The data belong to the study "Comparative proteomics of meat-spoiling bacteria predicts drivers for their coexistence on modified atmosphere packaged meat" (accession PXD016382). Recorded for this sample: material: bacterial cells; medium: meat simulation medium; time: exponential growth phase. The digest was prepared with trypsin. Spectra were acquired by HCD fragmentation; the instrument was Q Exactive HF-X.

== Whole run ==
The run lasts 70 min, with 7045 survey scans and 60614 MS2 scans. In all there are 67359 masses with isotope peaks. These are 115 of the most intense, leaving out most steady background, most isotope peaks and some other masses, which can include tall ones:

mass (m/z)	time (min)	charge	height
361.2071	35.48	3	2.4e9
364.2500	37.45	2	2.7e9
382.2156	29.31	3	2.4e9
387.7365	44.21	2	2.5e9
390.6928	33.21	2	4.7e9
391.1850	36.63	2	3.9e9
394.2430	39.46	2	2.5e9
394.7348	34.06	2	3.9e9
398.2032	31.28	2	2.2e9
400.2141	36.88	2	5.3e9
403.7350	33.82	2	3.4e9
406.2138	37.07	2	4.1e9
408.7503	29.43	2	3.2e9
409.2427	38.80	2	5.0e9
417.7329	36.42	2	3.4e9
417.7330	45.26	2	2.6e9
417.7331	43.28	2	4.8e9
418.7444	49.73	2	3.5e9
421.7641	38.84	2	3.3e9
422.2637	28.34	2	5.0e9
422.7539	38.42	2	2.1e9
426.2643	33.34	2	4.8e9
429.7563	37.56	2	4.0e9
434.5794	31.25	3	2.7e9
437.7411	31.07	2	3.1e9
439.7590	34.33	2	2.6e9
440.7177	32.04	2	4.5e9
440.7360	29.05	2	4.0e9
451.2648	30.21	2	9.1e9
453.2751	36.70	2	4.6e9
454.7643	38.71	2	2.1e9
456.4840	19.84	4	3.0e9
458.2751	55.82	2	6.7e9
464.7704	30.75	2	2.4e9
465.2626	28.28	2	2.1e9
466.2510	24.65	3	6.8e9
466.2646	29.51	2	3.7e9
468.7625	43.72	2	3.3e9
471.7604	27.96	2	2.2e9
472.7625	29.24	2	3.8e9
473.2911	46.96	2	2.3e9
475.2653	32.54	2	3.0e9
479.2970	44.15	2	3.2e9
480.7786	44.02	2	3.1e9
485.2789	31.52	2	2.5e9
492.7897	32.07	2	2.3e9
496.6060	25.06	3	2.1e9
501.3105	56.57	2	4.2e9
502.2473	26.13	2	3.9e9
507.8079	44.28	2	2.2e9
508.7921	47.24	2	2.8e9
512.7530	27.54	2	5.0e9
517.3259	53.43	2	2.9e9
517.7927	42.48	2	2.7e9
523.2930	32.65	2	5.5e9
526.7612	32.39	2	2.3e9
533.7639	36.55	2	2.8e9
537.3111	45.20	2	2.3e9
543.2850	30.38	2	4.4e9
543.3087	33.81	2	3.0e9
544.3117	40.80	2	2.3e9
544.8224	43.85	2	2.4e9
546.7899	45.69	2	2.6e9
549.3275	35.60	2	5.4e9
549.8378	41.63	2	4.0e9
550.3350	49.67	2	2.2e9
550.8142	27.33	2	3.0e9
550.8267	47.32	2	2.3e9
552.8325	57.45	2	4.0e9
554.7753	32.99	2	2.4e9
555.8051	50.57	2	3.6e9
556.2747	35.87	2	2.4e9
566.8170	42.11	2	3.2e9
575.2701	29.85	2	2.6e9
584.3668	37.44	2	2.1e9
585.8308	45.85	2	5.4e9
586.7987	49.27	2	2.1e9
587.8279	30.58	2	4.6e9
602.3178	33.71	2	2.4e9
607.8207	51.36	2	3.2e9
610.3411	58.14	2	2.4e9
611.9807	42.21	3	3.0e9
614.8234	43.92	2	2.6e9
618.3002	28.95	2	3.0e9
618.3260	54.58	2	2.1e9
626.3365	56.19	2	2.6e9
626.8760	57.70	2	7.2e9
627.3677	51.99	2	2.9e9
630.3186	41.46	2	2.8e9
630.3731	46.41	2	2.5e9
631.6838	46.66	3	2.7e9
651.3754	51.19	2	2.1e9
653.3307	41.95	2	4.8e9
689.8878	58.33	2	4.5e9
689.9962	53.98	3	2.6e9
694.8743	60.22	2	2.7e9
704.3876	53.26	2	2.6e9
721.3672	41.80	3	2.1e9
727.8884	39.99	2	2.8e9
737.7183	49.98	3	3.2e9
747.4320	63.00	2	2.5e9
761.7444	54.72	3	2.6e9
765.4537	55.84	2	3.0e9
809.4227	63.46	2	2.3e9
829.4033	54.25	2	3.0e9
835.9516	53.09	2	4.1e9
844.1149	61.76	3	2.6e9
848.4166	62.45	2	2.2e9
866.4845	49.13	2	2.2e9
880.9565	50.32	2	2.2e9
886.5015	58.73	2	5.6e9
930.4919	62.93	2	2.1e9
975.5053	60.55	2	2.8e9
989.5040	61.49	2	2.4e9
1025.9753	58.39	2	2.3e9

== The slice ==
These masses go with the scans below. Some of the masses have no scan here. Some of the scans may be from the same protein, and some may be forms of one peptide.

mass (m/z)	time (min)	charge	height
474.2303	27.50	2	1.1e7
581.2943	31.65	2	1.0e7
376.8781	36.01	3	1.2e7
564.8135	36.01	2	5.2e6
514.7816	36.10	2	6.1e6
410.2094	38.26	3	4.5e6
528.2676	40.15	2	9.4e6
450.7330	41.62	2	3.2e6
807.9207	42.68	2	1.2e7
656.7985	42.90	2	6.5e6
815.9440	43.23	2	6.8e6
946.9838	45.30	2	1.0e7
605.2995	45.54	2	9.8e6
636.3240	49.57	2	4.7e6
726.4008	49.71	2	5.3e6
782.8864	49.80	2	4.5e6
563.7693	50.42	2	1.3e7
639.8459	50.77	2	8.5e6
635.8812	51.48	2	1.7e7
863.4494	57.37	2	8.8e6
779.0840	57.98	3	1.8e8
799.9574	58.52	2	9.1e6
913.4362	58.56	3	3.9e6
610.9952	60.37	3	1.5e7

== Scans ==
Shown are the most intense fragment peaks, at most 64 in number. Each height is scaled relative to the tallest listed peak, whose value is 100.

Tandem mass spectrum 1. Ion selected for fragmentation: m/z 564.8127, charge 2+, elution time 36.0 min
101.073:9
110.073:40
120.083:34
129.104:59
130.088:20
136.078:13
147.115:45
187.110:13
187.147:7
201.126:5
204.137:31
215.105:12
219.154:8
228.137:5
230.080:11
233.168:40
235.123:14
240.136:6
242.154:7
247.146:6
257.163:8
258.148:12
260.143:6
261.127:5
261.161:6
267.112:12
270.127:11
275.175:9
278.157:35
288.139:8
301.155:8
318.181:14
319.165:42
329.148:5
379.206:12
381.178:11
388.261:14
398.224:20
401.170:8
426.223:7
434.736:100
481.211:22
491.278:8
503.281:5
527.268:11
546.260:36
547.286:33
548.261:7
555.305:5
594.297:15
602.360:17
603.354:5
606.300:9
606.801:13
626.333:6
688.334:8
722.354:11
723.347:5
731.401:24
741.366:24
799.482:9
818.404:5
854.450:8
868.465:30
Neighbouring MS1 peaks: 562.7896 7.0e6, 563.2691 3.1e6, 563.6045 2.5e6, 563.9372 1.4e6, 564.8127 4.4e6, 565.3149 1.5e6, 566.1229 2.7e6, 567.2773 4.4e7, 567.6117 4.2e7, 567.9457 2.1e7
Peak identities: y1 +K = 147.115; y2 +Q = 275.175; y3 +I = 388.261; y5 +VD = 602.360; y6 +E = 731.401; y7 +H = 868.465; y7++ = 434.736; y8++ +I = 491.278; b2 +FI = 261.161; b3 +H = 398.224; b4 +E = 527.268; b5 +V = 626.333; b6 +D = 741.366; b7 +I = 854.450; y1-H2O = 129.104; y1-NH3 = 130.088; y2-H2O = 257.163; y2-NH3 = 258.148; y7-NH3++ = 426.223; a2 = 233.168; int. VD-CO = 187.110; int. VD = 215.105; int. IQ = 242.154; int. HE = 267.112; int. HEVD = 481.211; imm(Q) = 101.073; imm(H) = 110.073; imm(F) = 120.083
Sequence: FIHEVDIQK
Est. probability: 99%
Other contenders: none
From: DEAD/DEAH box helicase family protein (KII88_09180, A0AB35G1V1)

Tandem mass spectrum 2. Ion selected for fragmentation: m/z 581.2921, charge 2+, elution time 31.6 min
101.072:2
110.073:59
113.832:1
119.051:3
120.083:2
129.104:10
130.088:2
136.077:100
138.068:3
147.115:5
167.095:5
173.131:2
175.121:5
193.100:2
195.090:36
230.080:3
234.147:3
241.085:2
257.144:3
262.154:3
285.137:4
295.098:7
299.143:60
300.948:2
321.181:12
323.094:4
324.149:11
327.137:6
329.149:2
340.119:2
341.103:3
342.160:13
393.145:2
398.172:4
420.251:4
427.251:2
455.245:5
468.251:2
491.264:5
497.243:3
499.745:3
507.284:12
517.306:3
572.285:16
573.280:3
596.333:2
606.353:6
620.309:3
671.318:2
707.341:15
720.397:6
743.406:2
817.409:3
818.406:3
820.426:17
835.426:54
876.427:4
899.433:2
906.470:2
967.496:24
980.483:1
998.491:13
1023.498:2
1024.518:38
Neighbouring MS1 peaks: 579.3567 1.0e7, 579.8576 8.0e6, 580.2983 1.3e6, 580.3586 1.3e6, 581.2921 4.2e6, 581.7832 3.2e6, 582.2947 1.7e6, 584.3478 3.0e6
Peak identities: y1 +R = 175.121; y4 +TNT = 491.264; y5 +E = 620.309; y6 +S = 707.341; y7 +L = 820.426; y8 +F = 967.496; y9 +G = 1024.518; b2 +HG = 195.090; b3 +F = 342.160; b4 +L = 455.245; b6 +SE = 671.318; b3-H2O = 324.149; a2 = 167.095; a4 = 427.251; precursor-H2O++ = 572.285; imm(H) = 110.073; imm(F) = 120.083
Sequence: HGFLSETNTR
Est. probability: 99%
Other contenders: none
From: Acetyltransferase (C122C_0907, A0A9Q3SUV2)

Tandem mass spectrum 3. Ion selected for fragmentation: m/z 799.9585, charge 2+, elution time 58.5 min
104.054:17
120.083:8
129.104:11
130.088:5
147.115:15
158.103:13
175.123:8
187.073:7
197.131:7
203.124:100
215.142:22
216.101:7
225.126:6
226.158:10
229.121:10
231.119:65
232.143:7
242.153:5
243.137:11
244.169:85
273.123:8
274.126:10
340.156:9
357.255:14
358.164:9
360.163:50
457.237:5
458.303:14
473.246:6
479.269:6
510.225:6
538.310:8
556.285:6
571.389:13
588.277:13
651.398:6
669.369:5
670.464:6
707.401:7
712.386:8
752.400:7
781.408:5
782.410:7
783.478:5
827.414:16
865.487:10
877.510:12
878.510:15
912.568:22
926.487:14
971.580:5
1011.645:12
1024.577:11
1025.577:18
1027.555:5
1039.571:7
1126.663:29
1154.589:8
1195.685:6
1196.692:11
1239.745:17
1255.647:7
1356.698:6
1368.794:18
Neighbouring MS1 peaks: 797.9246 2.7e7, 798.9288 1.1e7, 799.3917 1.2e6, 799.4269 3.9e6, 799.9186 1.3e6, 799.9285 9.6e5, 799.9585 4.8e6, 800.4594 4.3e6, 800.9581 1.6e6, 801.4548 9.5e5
Peak identities: y1 +K = 147.115; y2 +P = 244.169; y3 +I = 357.255; y4 +T = 458.303; y5 +L = 571.389; y6 +V = 670.464; y8 +NQ = 912.568; y10 +DV = 1126.663; y11 +L = 1239.745; y12 +E = 1368.794; b2 +MV = 231.119; b3 +E = 360.163; b4 +L = 473.246; b5 +D = 588.277; y1-H2O = 129.104; y1-NH3 = 130.088; y2-H2O = 226.158; a2 = 203.124; int. LT-H2O = 197.131; int. LT = 215.142; int. VE = 229.121; int. ELD-H2O = 340.156; int. ELD = 358.164; int. VELD = 457.237; imm(M) = 104.054
Sequence: MVELDVNQVLTIPK
Est. probability: 99%
Other contenders: none
From: DEAD/DEAH box helicase family protein (KII88_09180, A0AB35G1V1)
Probably mixed in: ELTTDLVDQYFVR, charge 2, m/z 799.92; its peaks: y1 = 175.123; b2 = 243.137; y5 = 712.386; y6 = 827.414; y7 = 926.487; y8 = 1039.571; y10 = 1255.647; y11 = 1356.698

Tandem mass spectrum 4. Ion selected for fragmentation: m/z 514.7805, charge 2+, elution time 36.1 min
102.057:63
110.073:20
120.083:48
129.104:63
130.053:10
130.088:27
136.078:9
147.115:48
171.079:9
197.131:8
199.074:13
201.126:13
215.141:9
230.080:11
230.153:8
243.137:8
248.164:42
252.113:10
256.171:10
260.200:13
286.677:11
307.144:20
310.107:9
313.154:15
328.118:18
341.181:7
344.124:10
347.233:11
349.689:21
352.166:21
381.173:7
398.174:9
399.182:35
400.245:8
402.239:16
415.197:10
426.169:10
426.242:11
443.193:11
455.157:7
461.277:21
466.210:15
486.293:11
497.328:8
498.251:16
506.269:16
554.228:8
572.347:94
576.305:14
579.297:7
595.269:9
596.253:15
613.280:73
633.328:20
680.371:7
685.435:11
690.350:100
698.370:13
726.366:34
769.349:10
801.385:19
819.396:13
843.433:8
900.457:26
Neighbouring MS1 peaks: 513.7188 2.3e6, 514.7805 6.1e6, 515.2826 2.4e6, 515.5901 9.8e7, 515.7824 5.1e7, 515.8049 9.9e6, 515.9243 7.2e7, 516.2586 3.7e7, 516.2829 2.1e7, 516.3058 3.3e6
Peak identities: y1 +K = 147.115; y2 +L = 260.200; y6 = 680.371; y7 +Y = 843.433; y8 +G = 900.457; y1-H2O = 129.104; y1-NH3 = 130.088; precursor-NH3++ = 506.269; imm(E) = 102.057; imm(F) = 120.083; imm(Y) = 136.078
Sequence: KGYGSEFLK
Est. probability: 99%
Other contenders: none
From: Acetyltransferase (C122C_0907, A0A9Q3SUV2)

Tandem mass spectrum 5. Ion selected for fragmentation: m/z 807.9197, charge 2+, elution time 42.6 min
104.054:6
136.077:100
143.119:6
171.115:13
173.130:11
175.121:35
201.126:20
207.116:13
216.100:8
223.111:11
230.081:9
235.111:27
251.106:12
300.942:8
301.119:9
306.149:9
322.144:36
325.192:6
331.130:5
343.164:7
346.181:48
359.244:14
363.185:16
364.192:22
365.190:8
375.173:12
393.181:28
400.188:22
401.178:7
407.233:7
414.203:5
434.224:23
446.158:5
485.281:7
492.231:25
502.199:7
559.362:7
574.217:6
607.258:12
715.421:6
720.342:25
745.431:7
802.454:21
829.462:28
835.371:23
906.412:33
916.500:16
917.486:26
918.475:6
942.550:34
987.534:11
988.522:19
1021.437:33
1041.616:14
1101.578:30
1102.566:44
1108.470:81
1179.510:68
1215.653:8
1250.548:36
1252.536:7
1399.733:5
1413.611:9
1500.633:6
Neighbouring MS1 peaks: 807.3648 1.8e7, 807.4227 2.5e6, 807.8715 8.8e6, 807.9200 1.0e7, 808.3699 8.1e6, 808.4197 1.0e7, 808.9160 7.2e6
Peak identities: y1 +R = 175.121; y6 = 715.421; y7 +N = 829.462; y8 +I = 942.550; y9 +V = 1041.616; y12 +DDQ = 1399.733; b2 +TN = 216.100; b3 +D = 331.130; b4 +D = 446.158; b5 +Q = 574.217
Sequence: TNDDQVINQEALVR
Est. probability: 90%
Other contenders: none
From: DEAD/DEAH box helicase family protein (KII88_09180, A0AB35G1V1)
Probably mixed in: ISYAASDADLDEGMR, charge 2, m/z 807.37; its peaks: b2 = 201.126; y3 = 363.185; b3 = 364.192; y4 = 492.231; y5 = 607.258; y6 = 720.342; y7 = 835.371; y8 = 906.412; y9 = 1021.437; y10 = 1108.470; y11 = 1179.510; y12 = 1250.548; y13 = 1413.611

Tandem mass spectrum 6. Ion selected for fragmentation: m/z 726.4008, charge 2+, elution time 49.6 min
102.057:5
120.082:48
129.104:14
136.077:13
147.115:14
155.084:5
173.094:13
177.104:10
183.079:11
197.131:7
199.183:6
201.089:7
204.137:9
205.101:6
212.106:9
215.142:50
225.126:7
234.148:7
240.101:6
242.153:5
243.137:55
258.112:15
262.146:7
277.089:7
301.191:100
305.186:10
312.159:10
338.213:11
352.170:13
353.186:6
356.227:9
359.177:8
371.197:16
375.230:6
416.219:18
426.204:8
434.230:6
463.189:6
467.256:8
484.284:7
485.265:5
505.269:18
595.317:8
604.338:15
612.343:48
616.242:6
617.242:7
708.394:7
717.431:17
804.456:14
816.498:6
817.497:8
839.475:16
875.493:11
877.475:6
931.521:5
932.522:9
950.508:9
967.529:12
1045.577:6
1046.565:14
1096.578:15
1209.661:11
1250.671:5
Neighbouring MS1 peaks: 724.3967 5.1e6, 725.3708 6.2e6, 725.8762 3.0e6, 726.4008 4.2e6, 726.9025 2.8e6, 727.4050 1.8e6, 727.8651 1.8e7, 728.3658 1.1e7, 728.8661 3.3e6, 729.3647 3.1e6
Peak identities: y1 +K = 147.115; y2 +G = 204.137; y3 +P = 301.191; y4 +D = 416.219; y6 +PV = 612.343; y8 +LN = 839.475; y9 +Q = 967.529; y10 +E = 1096.578; y11 +L = 1209.661; b2 +EI = 243.137; b4 +LE = 485.265; y1-H2O = 129.104; y9-NH3 = 950.508; b2-H2O = 225.126; b3-H2O = 338.213; b4-H2O = 467.256; b5-H2O = 595.317; b6-H2O = 708.394; a1 = 102.057; a2 = 215.142; int. PG = 155.084; int. PV = 197.131; int. NP = 212.106; int. QL = 242.153; int. PVD = 312.159; int. LEQ-H2O = 353.186; int. LEQ = 371.197; int. NPVD = 426.204; int. ILEQ = 484.284
Sequence: EILEQLNPVDPGK
Est. probability: 99%
Other contenders: none
From: DEAD/DEAH box helicase family protein (KII88_09180, A0AB35G1V1)
Probably mixed in: EAGFNDVLVAEASK, charge 2, m/z 725.37; its peaks: b2 = 201.089; y2 = 234.148; b3 = 258.112; y3 = 305.186; y4 = 434.230; y5 = 505.269; y6 = 604.338; y9 = 931.521

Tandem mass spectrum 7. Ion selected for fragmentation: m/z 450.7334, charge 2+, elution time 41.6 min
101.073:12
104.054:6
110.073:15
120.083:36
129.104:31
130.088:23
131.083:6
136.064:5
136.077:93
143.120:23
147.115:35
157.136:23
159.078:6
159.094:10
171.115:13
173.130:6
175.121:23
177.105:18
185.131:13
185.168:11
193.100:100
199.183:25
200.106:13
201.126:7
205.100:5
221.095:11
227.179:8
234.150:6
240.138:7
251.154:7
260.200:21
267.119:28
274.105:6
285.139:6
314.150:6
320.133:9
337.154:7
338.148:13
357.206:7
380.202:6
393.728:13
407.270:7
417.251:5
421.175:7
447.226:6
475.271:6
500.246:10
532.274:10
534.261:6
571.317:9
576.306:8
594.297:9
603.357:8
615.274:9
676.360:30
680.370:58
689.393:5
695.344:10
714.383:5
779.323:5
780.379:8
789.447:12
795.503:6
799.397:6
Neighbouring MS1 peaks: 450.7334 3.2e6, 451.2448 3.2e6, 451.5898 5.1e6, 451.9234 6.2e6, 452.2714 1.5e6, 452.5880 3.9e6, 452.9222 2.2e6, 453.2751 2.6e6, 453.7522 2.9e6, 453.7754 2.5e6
Compared with scan 4, the neutral mass is about 128.09 Da lighter. Shared peaks include that scan's y1, y2 and y6.
Peak identities: y1 +K = 147.115; y2 +L = 260.200; y3 +F = 407.270; y6 +GSE = 680.370; b2 +GY = 221.095; y1-H2O = 129.104; y1-NH3 = 130.088; a2 = 193.100; int. GSE = 274.105; int. GSEF = 421.175; imm(F) = 120.083; imm(Y) = 136.077
Sequence: GYGSEFLK
Est. probability: 95%
Other contenders: none
From: Acetyltransferase (C122C_0907, A0A9Q3SUV2)

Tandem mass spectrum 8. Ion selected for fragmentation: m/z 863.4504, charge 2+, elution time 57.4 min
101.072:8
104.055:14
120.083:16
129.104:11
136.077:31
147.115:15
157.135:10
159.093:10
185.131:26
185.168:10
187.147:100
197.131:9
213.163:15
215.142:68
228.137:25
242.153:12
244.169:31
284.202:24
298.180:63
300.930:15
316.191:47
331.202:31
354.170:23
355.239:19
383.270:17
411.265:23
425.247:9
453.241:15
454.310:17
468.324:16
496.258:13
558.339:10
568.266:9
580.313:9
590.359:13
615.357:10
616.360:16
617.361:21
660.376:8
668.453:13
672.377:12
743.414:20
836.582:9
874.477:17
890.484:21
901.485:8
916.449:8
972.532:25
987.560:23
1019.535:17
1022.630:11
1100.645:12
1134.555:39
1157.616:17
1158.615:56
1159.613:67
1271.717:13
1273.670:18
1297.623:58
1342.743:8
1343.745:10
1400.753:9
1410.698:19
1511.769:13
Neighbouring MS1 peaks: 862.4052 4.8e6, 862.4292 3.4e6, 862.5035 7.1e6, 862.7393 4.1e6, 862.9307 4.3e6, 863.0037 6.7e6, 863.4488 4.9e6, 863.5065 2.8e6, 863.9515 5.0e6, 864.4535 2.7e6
Peak identities: y1 +K = 147.115; y2 +P = 244.169; y3 +S = 331.202; y6 +NNL = 672.377; y7 +A = 743.414; y8 +F = 890.484; y9 +E = 1019.535; y10 +D = 1134.555; y11 +Y = 1297.623; y12 +I = 1410.698; y13 +T = 1511.769; b2 +TL = 215.142; b3 +T = 316.191; y1-H2O = 129.104; b2-H2O = 197.131; b3-H2O = 298.180; b4-H2O = 411.265; a2 = 187.147; int. NL = 228.137; imm(F) = 120.083; imm(Y) = 136.077
Sequence: TLTIYDEFANNLSPK
Est. probability: 99%
Other contenders: none
From: DEAD/DEAH box helicase family protein (KII88_09180, A0AB35G1V1)
Probably mixed in: LVAVALPQGDMALNIAK, charge 2, m/z 862.50; its peaks: b2 = 213.163; b3 = 284.202; b4 = 383.270; b5 = 454.310; y11 = 1157.616

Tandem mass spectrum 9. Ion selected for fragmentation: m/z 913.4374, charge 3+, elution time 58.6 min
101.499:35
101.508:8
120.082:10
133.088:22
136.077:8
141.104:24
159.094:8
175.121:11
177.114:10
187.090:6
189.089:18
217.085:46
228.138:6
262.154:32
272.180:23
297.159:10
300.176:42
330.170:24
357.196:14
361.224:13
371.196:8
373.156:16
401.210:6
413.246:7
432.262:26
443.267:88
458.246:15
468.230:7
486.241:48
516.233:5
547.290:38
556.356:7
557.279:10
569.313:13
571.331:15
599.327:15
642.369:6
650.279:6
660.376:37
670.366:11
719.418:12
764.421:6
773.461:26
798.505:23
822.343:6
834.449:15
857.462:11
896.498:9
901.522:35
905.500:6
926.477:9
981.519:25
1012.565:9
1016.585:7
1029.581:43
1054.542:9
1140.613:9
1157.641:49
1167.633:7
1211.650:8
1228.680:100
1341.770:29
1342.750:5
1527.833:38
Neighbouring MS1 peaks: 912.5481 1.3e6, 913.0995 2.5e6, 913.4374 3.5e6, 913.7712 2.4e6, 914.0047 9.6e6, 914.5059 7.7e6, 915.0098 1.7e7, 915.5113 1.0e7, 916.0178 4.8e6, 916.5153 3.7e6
Peak identities: y4 = 443.267; y5 +I = 556.356; y6 +Y = 719.418; y7 +D = 834.449; y8 +F = 981.519; b2 +SE = 217.085; b3 +L = 330.170; b4 +A = 401.210; b5 +D = 516.233; b14++ = 822.343; a2 = 189.089; int. PAQ = 297.159; imm(F) = 120.082; imm(Y) = 136.077
Sequence: SELADYFDDKQSEDIFDYIPAQK selected as M+1
Est. probability: 90%
Other contenders: none
From: DEAD/DEAH box helicase family protein (KII88_09180, A0AB35G1V1)

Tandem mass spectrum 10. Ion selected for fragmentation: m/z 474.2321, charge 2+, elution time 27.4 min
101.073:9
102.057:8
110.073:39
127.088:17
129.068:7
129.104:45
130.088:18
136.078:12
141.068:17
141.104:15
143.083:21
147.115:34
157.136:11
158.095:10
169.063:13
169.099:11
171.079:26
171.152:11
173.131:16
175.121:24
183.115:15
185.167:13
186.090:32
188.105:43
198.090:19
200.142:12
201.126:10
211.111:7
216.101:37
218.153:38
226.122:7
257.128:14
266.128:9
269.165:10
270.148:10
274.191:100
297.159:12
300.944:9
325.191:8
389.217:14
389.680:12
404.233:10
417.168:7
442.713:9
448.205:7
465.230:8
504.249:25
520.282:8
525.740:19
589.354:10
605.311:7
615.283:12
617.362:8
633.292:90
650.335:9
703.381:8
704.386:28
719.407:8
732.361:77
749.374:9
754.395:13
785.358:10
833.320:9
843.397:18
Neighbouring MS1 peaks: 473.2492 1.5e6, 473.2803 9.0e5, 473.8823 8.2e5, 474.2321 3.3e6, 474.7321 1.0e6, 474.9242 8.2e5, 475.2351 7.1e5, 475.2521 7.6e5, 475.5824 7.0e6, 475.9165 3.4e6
Peak identities: y1 +R = 175.121; y2 +V = 274.191; y3 +D = 389.217; y4 +D = 504.249; y5 +E = 633.292; y6 +V = 732.361; b2 +NT = 216.101; y1-NH3 = 158.095; y5-H2O = 615.283; b2-H2O = 198.090; b3-H2O = 297.159; a2 = 188.105; precursor-H2O++ = 465.230; imm(E) = 102.057
Sequence: NTVEDDVR
Est. probability: 99%
Other contenders: none
From: DEAD/DEAH box helicase family protein (KII88_09180, A0AB35G1V1)

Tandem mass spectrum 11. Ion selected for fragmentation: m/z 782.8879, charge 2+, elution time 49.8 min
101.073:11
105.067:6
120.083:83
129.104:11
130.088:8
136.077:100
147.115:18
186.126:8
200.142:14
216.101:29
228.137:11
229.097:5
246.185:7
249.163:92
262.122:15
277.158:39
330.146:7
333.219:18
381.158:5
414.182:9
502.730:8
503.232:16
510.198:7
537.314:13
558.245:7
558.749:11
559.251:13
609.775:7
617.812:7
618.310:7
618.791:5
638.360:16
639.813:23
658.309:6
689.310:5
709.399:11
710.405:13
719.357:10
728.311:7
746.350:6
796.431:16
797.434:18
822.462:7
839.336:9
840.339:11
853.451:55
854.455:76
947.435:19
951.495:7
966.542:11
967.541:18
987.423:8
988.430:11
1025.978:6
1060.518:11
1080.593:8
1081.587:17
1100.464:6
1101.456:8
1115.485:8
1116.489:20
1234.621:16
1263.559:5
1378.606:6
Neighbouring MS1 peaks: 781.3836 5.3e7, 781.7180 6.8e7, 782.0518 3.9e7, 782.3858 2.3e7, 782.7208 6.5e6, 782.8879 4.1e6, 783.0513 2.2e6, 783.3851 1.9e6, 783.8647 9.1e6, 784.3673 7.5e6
Peak identities: y1 +K = 147.115; y2 +V = 246.185; y7 = 822.462; y8 +E = 951.495; y10 +PW = 1234.621; y10++ = 617.812; b2 +SQ = 216.101; b3 +N = 330.146; y1-H2O = 129.104; y1-NH3 = 130.088; imm(Q) = 101.073; imm(Y) = 136.077; y10++ isotope = 618.310
Sequence: SQNPWEYELNGVK selected as M+1
Est. probability: 60%
Other contenders: none
From: DEAD/DEAH box helicase family protein (KII88_09180, A0AB35G1V1), if the peptide is right

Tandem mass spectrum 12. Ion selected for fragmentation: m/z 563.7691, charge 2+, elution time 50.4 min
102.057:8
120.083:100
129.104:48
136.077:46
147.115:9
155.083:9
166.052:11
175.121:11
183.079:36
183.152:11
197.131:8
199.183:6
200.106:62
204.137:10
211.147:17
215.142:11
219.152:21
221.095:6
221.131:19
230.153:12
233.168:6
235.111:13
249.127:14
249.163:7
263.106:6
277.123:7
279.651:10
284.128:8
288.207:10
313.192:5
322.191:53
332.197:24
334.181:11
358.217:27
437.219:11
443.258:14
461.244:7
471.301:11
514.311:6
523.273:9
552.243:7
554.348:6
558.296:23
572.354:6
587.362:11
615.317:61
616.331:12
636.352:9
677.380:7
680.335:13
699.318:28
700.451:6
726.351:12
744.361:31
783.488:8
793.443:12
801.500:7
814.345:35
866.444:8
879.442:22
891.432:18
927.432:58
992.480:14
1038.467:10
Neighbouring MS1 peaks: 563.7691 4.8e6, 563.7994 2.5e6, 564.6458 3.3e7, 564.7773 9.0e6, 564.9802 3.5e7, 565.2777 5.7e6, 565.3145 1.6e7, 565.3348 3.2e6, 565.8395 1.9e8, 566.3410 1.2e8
Peak identities: y1 +R = 175.121; y2 +F = 322.191; y3 +D = 437.219; y4 +D = 552.243; y5 +F = 699.318; y6 +D = 814.345; y7 +L = 927.432; b2 +AQ = 200.106; b3 +L = 313.192; y8-NH3 = 1038.467; b2-NH3 = 183.079; imm(F) = 120.083
Sequence: AQLDFDDFR
Est. probability: 99%
Other contenders: none
From: DEAD/DEAH box helicase family protein (KII88_09180, A0AB35G1V1)
Probably mixed in: TKPLFITFEGPEGAGK, charge 3, m/z 564.65; its peaks: y1 = 147.115; y2 = 204.137; b2 = 230.153; y4 = 332.197; y5 = 461.244; y6 = 558.296; b5 = 587.362; y7 = 615.317; b6 = 700.451; y8 = 744.361; b7 = 801.500; y9 = 891.432; y10 = 992.480

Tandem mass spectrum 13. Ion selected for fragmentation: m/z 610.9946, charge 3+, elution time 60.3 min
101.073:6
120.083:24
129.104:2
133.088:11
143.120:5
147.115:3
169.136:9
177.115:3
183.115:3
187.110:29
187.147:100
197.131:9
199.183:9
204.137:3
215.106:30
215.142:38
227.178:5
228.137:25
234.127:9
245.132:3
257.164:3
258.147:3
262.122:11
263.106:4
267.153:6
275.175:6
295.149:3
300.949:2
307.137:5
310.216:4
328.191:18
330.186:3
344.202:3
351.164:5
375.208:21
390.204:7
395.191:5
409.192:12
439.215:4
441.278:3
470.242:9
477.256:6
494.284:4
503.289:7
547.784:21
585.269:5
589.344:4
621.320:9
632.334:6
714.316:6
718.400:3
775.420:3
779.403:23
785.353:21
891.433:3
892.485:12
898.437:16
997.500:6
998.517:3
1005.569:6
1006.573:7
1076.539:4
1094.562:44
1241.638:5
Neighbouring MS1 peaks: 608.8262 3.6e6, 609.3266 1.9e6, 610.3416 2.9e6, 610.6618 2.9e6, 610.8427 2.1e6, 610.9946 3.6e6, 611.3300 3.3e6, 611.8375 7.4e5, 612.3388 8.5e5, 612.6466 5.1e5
Peak identities: y1 +K = 147.115; y2 +G = 204.137; y4 +HE = 470.242; y5 +D = 585.269; y6 +E = 714.316; y7 +A = 785.353; y8 +I = 898.437; y9 +V = 997.500; y10 +P = 1094.562; y10++ = 547.784; y11 +F = 1241.638; y11++ = 621.320; b2 +TL = 215.142; b5 +LNF = 589.344; y1-H2O = 129.104; y2-NH3 = 187.110; b2-H2O = 197.131; b3-H2O = 310.216; b6-H2O = 718.400; a2 = 187.147; int. LL-CO = 199.183; int. LL = 227.178; int. LN = 228.137; int. NF-CO = 234.127; int. FP = 245.132; int. NF = 262.122; int. FF-CO = 267.153; int. FF = 295.149; int. FPV = 344.202; int. LNF = 375.208; int. NFF = 409.192; imm(F) = 120.083
Sequence: TLLNFFPVIAEDHEGK selected as M+1
Est. probability: 99%
Other contenders: none
From: DEAD/DEAH box helicase family protein (KII88_09180, A0AB35G1V1)

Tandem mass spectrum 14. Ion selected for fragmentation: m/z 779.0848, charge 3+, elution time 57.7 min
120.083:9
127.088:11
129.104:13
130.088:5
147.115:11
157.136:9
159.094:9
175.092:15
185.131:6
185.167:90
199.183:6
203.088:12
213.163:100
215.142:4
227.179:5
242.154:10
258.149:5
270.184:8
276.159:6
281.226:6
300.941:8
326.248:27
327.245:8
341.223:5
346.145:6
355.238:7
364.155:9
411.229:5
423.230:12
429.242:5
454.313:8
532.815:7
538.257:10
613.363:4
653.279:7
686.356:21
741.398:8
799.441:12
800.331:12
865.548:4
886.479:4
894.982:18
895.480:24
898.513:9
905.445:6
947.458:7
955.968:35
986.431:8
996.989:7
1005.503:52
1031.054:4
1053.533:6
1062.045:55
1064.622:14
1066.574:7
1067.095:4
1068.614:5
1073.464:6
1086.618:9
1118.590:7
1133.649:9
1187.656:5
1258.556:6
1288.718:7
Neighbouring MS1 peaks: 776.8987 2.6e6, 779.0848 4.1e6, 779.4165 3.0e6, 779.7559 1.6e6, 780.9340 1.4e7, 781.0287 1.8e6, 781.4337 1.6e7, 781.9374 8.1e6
Peak identities: y1 +K = 147.115; y2 +E = 276.159; y3 +F = 423.230; y4 +D = 538.257; y5 +D = 653.279; y7 +WF = 986.431; y8 +S = 1073.464; y10 +AN = 1258.556; y15++ = 905.445; y16++ +T = 955.968; y17++ +V = 1005.503; y18++ +I = 1062.045; y19++ +L = 1118.590; b2 +VL = 213.163; b3 +I = 326.248; y1-H2O = 129.104; y1-NH3 = 130.088; y2-H2O = 258.149; y16-NH3++ = 947.458; y17-NH3++ = 996.989; y18-NH3++ = 1053.533; a2 = 185.167; int. AI-CO = 157.136; int. AI = 185.131; int. LI-CO = 199.183; int. LI = 227.179; imm(F) = 120.083; imm(W) = 159.094
Sequence: VLIVTNRPAIANSWFDDFEK
Est. probability: 99%
Other contenders: none
From: DEAD/DEAH box helicase family protein (KII88_09180, A0AB35G1V1)

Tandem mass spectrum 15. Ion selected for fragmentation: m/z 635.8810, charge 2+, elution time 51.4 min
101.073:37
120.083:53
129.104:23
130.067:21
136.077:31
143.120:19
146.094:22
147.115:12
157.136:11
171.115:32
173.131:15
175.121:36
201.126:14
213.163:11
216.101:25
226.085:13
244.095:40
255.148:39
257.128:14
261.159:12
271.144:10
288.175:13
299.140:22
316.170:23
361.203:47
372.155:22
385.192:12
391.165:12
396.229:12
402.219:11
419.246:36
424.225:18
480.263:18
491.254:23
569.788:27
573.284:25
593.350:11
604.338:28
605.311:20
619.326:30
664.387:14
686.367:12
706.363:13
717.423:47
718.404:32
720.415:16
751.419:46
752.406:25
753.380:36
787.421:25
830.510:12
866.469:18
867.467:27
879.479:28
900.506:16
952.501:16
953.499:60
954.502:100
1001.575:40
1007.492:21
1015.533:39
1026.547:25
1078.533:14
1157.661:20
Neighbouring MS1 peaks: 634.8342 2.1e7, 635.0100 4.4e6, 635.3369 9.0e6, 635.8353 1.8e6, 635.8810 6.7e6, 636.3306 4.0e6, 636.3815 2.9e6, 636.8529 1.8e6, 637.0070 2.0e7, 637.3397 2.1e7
Peak identities: y1 +K = 147.115; y2 +N = 261.159; y4 +ET = 491.254; y5 +L = 604.338; y6 +I = 717.423; y7 +I = 830.510; y9 +GN = 1001.575; y11 +GV = 1157.661; b2 +IG = 171.115; y1-H2O = 129.104; b5-NH3 = 424.225; a2 = 143.120
Sequence: IGVGNIILETNK
Est. probability: 99%
Other contenders: none
From: Acetyltransferase (C122C_0907, A0A9Q3SUV2)
Probably mixed in: NEFQSALSFAR, charge 2, m/z 635.32; its peaks: y1 = 175.121; b2 = 244.095; b3 = 391.165; y4 = 480.263; y5 = 593.350; y6 = 664.387; y7 = 751.419; y8 = 879.479; y9 = 1026.547

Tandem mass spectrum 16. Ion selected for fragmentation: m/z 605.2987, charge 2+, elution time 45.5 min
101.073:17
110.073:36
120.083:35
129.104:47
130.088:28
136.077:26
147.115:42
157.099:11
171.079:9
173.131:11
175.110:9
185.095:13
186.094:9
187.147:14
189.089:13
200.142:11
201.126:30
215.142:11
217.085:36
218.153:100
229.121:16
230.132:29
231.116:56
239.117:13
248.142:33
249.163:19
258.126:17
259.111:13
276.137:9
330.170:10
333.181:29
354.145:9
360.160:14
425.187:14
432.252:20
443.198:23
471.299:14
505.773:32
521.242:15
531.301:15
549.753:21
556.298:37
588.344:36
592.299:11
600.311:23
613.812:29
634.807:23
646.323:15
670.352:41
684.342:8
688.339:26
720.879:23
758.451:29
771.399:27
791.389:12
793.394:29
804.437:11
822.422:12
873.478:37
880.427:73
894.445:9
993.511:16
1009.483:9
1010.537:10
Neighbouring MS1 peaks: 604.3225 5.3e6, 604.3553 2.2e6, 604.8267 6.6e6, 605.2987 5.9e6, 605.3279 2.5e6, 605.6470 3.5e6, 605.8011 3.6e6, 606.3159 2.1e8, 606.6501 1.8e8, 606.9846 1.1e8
Peak identities: y4 = 531.301; y5 +D = 646.323; y6 +F = 793.394; y7 +S = 880.427; y8 +I = 993.511; b2 +TD = 217.085; b3 +I = 330.170; a2 = 189.089; imm(F) = 120.083
Sequence: TDISFDNIER
Est. probability: 85%
Other contenders: none
From: DEAD/DEAH box helicase family protein (KII88_09180, A0AB35G1V1)

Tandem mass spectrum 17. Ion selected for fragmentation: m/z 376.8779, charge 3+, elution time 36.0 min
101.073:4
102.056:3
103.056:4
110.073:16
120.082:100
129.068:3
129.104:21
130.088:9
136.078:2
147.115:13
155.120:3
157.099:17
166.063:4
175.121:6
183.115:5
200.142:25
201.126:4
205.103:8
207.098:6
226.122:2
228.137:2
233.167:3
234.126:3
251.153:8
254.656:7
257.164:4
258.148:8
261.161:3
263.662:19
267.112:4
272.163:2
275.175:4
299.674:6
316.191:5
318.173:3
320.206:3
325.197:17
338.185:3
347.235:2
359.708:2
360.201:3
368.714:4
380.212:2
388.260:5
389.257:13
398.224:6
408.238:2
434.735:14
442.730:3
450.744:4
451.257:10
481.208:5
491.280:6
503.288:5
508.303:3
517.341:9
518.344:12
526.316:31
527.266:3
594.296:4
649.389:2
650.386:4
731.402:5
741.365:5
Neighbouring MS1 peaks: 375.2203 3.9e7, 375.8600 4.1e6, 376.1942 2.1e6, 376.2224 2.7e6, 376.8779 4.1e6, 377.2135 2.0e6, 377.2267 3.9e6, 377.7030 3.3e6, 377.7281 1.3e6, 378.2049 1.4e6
The same neutral mass as scan 1, at another charge and at about the same time. Shared peaks include scan 1's b4, b6, y1, y2, y3, y6, y7++ and y8++.
Peak identities: y1 +K = 147.115; y2 +Q = 275.175; y3 +I = 388.260; y4 +D = 503.288; y6 +EV = 731.402; y7++ +H = 434.735; y8++ +I = 491.280; b2 +FI = 261.161; b3 +H = 398.224; b4 +E = 527.266; b6 +VD = 741.365; y1-H2O = 129.104; y1-NH3 = 130.088; y2-H2O = 257.164; y2-NH3 = 258.148; b3-H2O = 380.212; a2 = 233.167; int. HEVD = 481.208; imm(Q) = 101.073; imm(E) = 102.056; imm(H) = 110.073; imm(F) = 120.082
Sequence: FIHEVDIQK
Est. probability: 99%
Other contenders: none
From: DEAD/DEAH box helicase family protein (KII88_09180, A0AB35G1V1)

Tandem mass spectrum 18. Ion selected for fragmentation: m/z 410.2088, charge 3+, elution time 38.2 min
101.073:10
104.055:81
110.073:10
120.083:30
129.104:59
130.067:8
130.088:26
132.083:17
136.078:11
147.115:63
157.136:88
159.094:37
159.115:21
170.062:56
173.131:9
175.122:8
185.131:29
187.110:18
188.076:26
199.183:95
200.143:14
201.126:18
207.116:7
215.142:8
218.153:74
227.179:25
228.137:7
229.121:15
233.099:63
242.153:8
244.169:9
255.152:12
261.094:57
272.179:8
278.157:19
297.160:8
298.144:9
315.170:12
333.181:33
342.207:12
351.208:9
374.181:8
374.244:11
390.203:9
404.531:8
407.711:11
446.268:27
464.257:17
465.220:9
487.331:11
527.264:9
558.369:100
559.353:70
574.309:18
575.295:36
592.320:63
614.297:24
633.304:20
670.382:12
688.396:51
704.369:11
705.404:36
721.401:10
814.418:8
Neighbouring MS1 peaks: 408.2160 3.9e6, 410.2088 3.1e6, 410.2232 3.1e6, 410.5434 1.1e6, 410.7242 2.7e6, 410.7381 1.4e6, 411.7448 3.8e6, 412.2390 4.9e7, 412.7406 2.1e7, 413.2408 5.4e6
Peak identities: y1 +K = 147.115; y3 +NE = 390.203; y4 +H = 527.264; y5 +S = 614.297; y7 +SL = 814.418; y7++ = 407.711; y1-H2O = 129.104; y1-NH3 = 130.088; a2 = 272.179; precursor-NH3+++ = 404.531; imm(H) = 110.073; imm(W) = 159.094
Sequence: WLDSLSHNEK
Est. probability: 90%
Other contenders: none
From: DEAD/DEAH box helicase family protein (KII88_09180, A0AB35G1V1)

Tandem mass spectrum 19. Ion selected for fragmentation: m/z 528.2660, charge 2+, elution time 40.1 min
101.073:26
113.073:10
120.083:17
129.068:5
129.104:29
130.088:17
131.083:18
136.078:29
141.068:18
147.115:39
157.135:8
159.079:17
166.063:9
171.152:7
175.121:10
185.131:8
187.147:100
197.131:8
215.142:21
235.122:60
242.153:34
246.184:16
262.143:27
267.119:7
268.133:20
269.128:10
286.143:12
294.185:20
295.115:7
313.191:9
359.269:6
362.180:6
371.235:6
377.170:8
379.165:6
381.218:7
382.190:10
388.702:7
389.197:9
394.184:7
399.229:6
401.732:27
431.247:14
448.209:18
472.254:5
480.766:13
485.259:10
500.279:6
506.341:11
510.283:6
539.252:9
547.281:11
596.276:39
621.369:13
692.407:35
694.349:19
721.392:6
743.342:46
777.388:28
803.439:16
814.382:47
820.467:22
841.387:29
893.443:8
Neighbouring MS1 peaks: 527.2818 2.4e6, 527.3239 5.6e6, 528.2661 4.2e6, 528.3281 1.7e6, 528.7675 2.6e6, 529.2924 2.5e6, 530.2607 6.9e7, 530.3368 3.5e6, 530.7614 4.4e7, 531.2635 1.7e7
Peak identities: y1 +K = 147.115; y2 +D = 262.143; y5 +GGY = 539.252; y6 +G = 596.276; y7 +F = 743.342; y8 +A = 814.382; b2 +GA = 129.068; b3 +I = 242.153; b4 +A = 313.191; y1-H2O = 129.104; y1-NH3 = 130.088; a2 = 101.073; imm(F) = 120.083; imm(Y) = 136.078
Sequence: GAIAFGGGYDK
Est. probability: 90%
Other contenders: none
From: DEAD/DEAH box helicase family protein (KII88_09180, A0AB35G1V1)

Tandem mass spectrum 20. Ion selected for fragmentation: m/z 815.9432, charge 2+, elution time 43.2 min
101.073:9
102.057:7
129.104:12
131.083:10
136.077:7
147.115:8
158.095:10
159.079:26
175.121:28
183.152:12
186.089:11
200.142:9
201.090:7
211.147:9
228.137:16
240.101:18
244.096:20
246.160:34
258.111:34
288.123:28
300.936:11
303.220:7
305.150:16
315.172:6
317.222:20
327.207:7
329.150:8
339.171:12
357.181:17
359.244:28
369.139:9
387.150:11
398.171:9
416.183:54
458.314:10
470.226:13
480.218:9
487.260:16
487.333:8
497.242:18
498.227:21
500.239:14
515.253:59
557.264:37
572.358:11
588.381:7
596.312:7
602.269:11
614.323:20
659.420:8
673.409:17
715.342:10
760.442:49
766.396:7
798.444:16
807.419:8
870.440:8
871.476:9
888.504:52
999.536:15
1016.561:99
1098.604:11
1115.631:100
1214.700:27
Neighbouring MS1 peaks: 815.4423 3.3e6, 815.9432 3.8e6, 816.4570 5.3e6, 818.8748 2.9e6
Peak identities: y1 +R = 175.121; y2 +A = 246.160; y3 +I = 359.244; y4 +V = 458.314; y5 +N = 572.358; y6 +T = 673.409; y7 +S = 760.442; y8 +Q = 888.504; y9 +Q = 1016.561; y10 +V = 1115.631; y11 +V = 1214.700; b2 +SA = 159.079; b3 +E = 288.123; b4 +Q = 416.183; b5 +V = 515.253; b6 +V = 614.323; b8 +QQ = 870.440; y1-NH3 = 158.095; y8-NH3 = 871.476; y9-NH3 = 999.536; y10-NH3 = 1098.604; b4-H2O = 398.171; b5-H2O = 497.242; b5-NH3 = 498.227; b6-H2O = 596.312; a2 = 131.083; a5 = 487.260; int. QV-CO = 200.142; int. AE = 201.090; int. QV = 228.137; int. EQ-H2O = 240.101; int. EQ = 258.111; int. TNV = 315.172; int. QVV = 327.207; int. AEQ = 329.150; int. EQV-H2O = 339.171; int. EQV = 357.181; imm(Q) = 101.073; imm(E) = 102.057
Sequence: SAEQVVQQSTNVIAR selected as M+1
Est. probability: 99%
Other contenders: none
From: DEAD/DEAH box helicase family protein (KII88_09180, A0AB35G1V1)

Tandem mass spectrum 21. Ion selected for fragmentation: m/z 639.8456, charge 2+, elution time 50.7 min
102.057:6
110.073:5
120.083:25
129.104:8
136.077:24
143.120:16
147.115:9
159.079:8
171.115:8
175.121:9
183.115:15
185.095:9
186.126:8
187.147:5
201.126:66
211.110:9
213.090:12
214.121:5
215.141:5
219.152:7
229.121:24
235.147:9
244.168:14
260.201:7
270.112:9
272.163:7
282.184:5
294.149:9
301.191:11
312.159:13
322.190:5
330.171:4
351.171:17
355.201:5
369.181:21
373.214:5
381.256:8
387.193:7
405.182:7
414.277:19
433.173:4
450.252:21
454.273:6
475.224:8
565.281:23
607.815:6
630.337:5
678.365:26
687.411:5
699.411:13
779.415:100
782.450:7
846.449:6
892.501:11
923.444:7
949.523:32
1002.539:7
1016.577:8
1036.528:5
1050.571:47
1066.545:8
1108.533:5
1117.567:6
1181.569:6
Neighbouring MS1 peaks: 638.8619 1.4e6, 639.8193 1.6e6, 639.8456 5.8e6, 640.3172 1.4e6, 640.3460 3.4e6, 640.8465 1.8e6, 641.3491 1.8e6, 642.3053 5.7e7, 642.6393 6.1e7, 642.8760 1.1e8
Peak identities: y1 +R = 175.121; y2 +F = 322.190; y3 +Q = 450.252; y4 +D = 565.281; y5 +L = 678.365; y6 +T = 779.415; y7 +I = 892.501; y8 +G = 949.523; y9 +T = 1050.571; b2 +EV = 229.121; b3 +T = 330.171; b4 +G = 387.193; b2-H2O = 211.110; b3-H2O = 312.159; b4-H2O = 369.181; a1 = 102.057; a2 = 201.126; int. GI-CO = 143.120; int. TG = 159.079; int. GI = 171.115; int. IT-CO = 187.147; int. IT = 215.141; int. TGI = 272.163; int. TGIT = 373.214; imm(F) = 120.083
Sequence: EVTGITLDQFR
Est. probability: 99%
Other contenders: none
From: DEAD/DEAH box helicase family protein (KII88_09180, A0AB35G1V1)

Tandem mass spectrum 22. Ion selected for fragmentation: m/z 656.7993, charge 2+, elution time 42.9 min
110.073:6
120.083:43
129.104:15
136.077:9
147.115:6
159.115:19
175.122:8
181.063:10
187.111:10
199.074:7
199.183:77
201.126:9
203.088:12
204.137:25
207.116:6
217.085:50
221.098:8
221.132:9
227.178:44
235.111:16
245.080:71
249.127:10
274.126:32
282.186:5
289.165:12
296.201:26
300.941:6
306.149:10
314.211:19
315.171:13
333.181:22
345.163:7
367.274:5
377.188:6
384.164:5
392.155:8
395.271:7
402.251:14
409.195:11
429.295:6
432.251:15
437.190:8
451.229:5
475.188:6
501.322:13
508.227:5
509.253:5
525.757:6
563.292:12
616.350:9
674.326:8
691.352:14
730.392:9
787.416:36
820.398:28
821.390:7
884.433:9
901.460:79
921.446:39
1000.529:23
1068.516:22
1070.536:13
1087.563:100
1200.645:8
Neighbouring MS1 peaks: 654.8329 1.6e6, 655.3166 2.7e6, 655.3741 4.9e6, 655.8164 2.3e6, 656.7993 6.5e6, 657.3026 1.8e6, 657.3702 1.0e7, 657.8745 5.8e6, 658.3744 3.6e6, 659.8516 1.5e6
Peak identities: y1 +K = 147.115; y2 +G = 204.137; y3 +E = 333.181; y4 +V = 432.251; y5 +M = 563.292; y6 +Q = 691.352; y7 +E = 820.398; y8 +T = 921.446; y9 +F = 1068.516; b2 +DE = 245.080; y1-H2O = 129.104; y2-NH3 = 187.111; y3-H2O = 315.171; y6-NH3 = 674.326; y9-H2O++ = 525.757; b4-H2O = 475.188; a2 = 217.085; imm(F) = 120.083
Sequence: DEFTEQMVEGK
Est. probability: 99%
Other contenders: none
From: DEAD/DEAH box helicase family protein (KII88_09180, A0AB35G1V1)

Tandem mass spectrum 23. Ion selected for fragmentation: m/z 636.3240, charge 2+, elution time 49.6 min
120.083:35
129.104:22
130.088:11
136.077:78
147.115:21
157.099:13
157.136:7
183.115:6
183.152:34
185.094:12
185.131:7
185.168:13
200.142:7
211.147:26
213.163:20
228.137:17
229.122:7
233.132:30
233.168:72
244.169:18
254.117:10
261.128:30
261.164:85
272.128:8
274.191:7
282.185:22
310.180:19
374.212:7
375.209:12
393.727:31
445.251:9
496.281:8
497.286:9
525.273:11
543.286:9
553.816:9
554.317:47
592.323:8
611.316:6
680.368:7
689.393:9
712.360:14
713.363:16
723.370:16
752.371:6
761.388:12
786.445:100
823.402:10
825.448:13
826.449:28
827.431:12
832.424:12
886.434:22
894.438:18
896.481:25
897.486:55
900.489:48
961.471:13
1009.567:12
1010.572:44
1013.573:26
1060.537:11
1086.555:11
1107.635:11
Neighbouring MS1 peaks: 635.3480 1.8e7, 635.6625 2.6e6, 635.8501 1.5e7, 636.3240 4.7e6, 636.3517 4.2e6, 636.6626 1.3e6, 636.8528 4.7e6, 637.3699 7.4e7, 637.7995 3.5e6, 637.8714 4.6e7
Peak identities: y5 = 592.323; y6 +M = 723.370; y7 +Y = 886.434; y9 +SL = 1086.555; b2 +SP = 185.094; b3 +S = 272.128; b3-H2O = 254.117; a2 = 157.099; imm(F) = 120.083; imm(Y) = 136.077
Sequence: SPSLYMQAAFR selected as M+1
Est. probability: 70%
Other contenders: none
From: DEAD/DEAH box helicase family protein (KII88_09180, A0AB35G1V1), if the peptide is right

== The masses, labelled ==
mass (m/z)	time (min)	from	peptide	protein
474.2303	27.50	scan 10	NTVEDDVR	DEAD/DEAH box helicase family protein (A0AB35G1V1)
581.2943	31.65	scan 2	HGFLSETNTR	Acetyltransferase (A0A9Q3SUV2)
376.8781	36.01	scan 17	FIHEVDIQK	DEAD/DEAH box helicase family protein (A0AB35G1V1)
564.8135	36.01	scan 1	FIHEVDIQK	DEAD/DEAH box helicase family protein (A0AB35G1V1)
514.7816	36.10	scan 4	KGYGSEFLK	Acetyltransferase (A0A9Q3SUV2)
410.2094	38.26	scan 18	WLDSLSHNEK	DEAD/DEAH box helicase family protein (A0AB35G1V1)
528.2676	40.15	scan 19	GAIAFGGGYDK	DEAD/DEAH box helicase family protein (A0AB35G1V1)
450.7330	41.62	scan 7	GYGSEFLK	Acetyltransferase (A0A9Q3SUV2)
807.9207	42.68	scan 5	TNDDQVINQEALVR	DEAD/DEAH box helicase family protein (A0AB35G1V1)
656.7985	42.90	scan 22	DEFTEQMVEGK	DEAD/DEAH box helicase family protein (A0AB35G1V1)
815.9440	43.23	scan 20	SAEQVVQQSTNVIAR selected as M+1	DEAD/DEAH box helicase family protein (A0AB35G1V1)
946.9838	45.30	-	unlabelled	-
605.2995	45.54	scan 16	TDISFDNIER	DEAD/DEAH box helicase family protein (A0AB35G1V1)
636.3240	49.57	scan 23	SPSLYMQAAFR selected as M+1 (uncertain)	DEAD/DEAH box helicase family protein (A0AB35G1V1), if the peptide is right
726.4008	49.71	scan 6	EILEQLNPVDPGK	DEAD/DEAH box helicase family protein (A0AB35G1V1)
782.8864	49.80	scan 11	SQNPWEYELNGVK selected as M+1 (uncertain)	DEAD/DEAH box helicase family protein (A0AB35G1V1), if the peptide is right
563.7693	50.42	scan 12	AQLDFDDFR	DEAD/DEAH box helicase family protein (A0AB35G1V1)
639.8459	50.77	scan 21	EVTGITLDQFR	DEAD/DEAH box helicase family protein (A0AB35G1V1)
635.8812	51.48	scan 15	IGVGNIILETNK	Acetyltransferase (A0A9Q3SUV2)
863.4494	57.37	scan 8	TLTIYDEFANNLSPK	DEAD/DEAH box helicase family protein (A0AB35G1V1)
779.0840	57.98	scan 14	VLIVTNRPAIANSWFDDFEK	DEAD/DEAH box helicase family protein (A0AB35G1V1)
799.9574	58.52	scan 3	MVELDVNQVLTIPK	DEAD/DEAH box helicase family protein (A0AB35G1V1)
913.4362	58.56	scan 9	SELADYFDDKQSEDIFDYIPAQK selected as M+1	DEAD/DEAH box helicase family protein (A0AB35G1V1)
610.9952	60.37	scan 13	TLLNFFPVIAEDHEGK selected as M+1	DEAD/DEAH box helicase family protein (A0AB35G1V1)

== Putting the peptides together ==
- Scans 1, 3, 5, 6, 8, 9, 10, 12, 13, 14, 16, 17, 18, 19, 20, 21 and 22: 16 peptides of DEAD/DEAH box helicase family protein (KII88_09180, A0AB35G1V1). These scans cover residues 119-127, 191-210, 236-246, 260-270, 296-305, 404-422, 474-487, 565-579, 596-625, 657-669, 759-773, 858-865, 903-913 and 939-961 of its 1092 residues. Scans 11 and 23 may belong here too.
- Scans 2, 4, 7 and 15: 4 peptides of Acetyltransferase (C122C_0907, A0A9Q3SUV2). These scans cover residues 93-101, 110-121 and 132-141 of its 150 residues.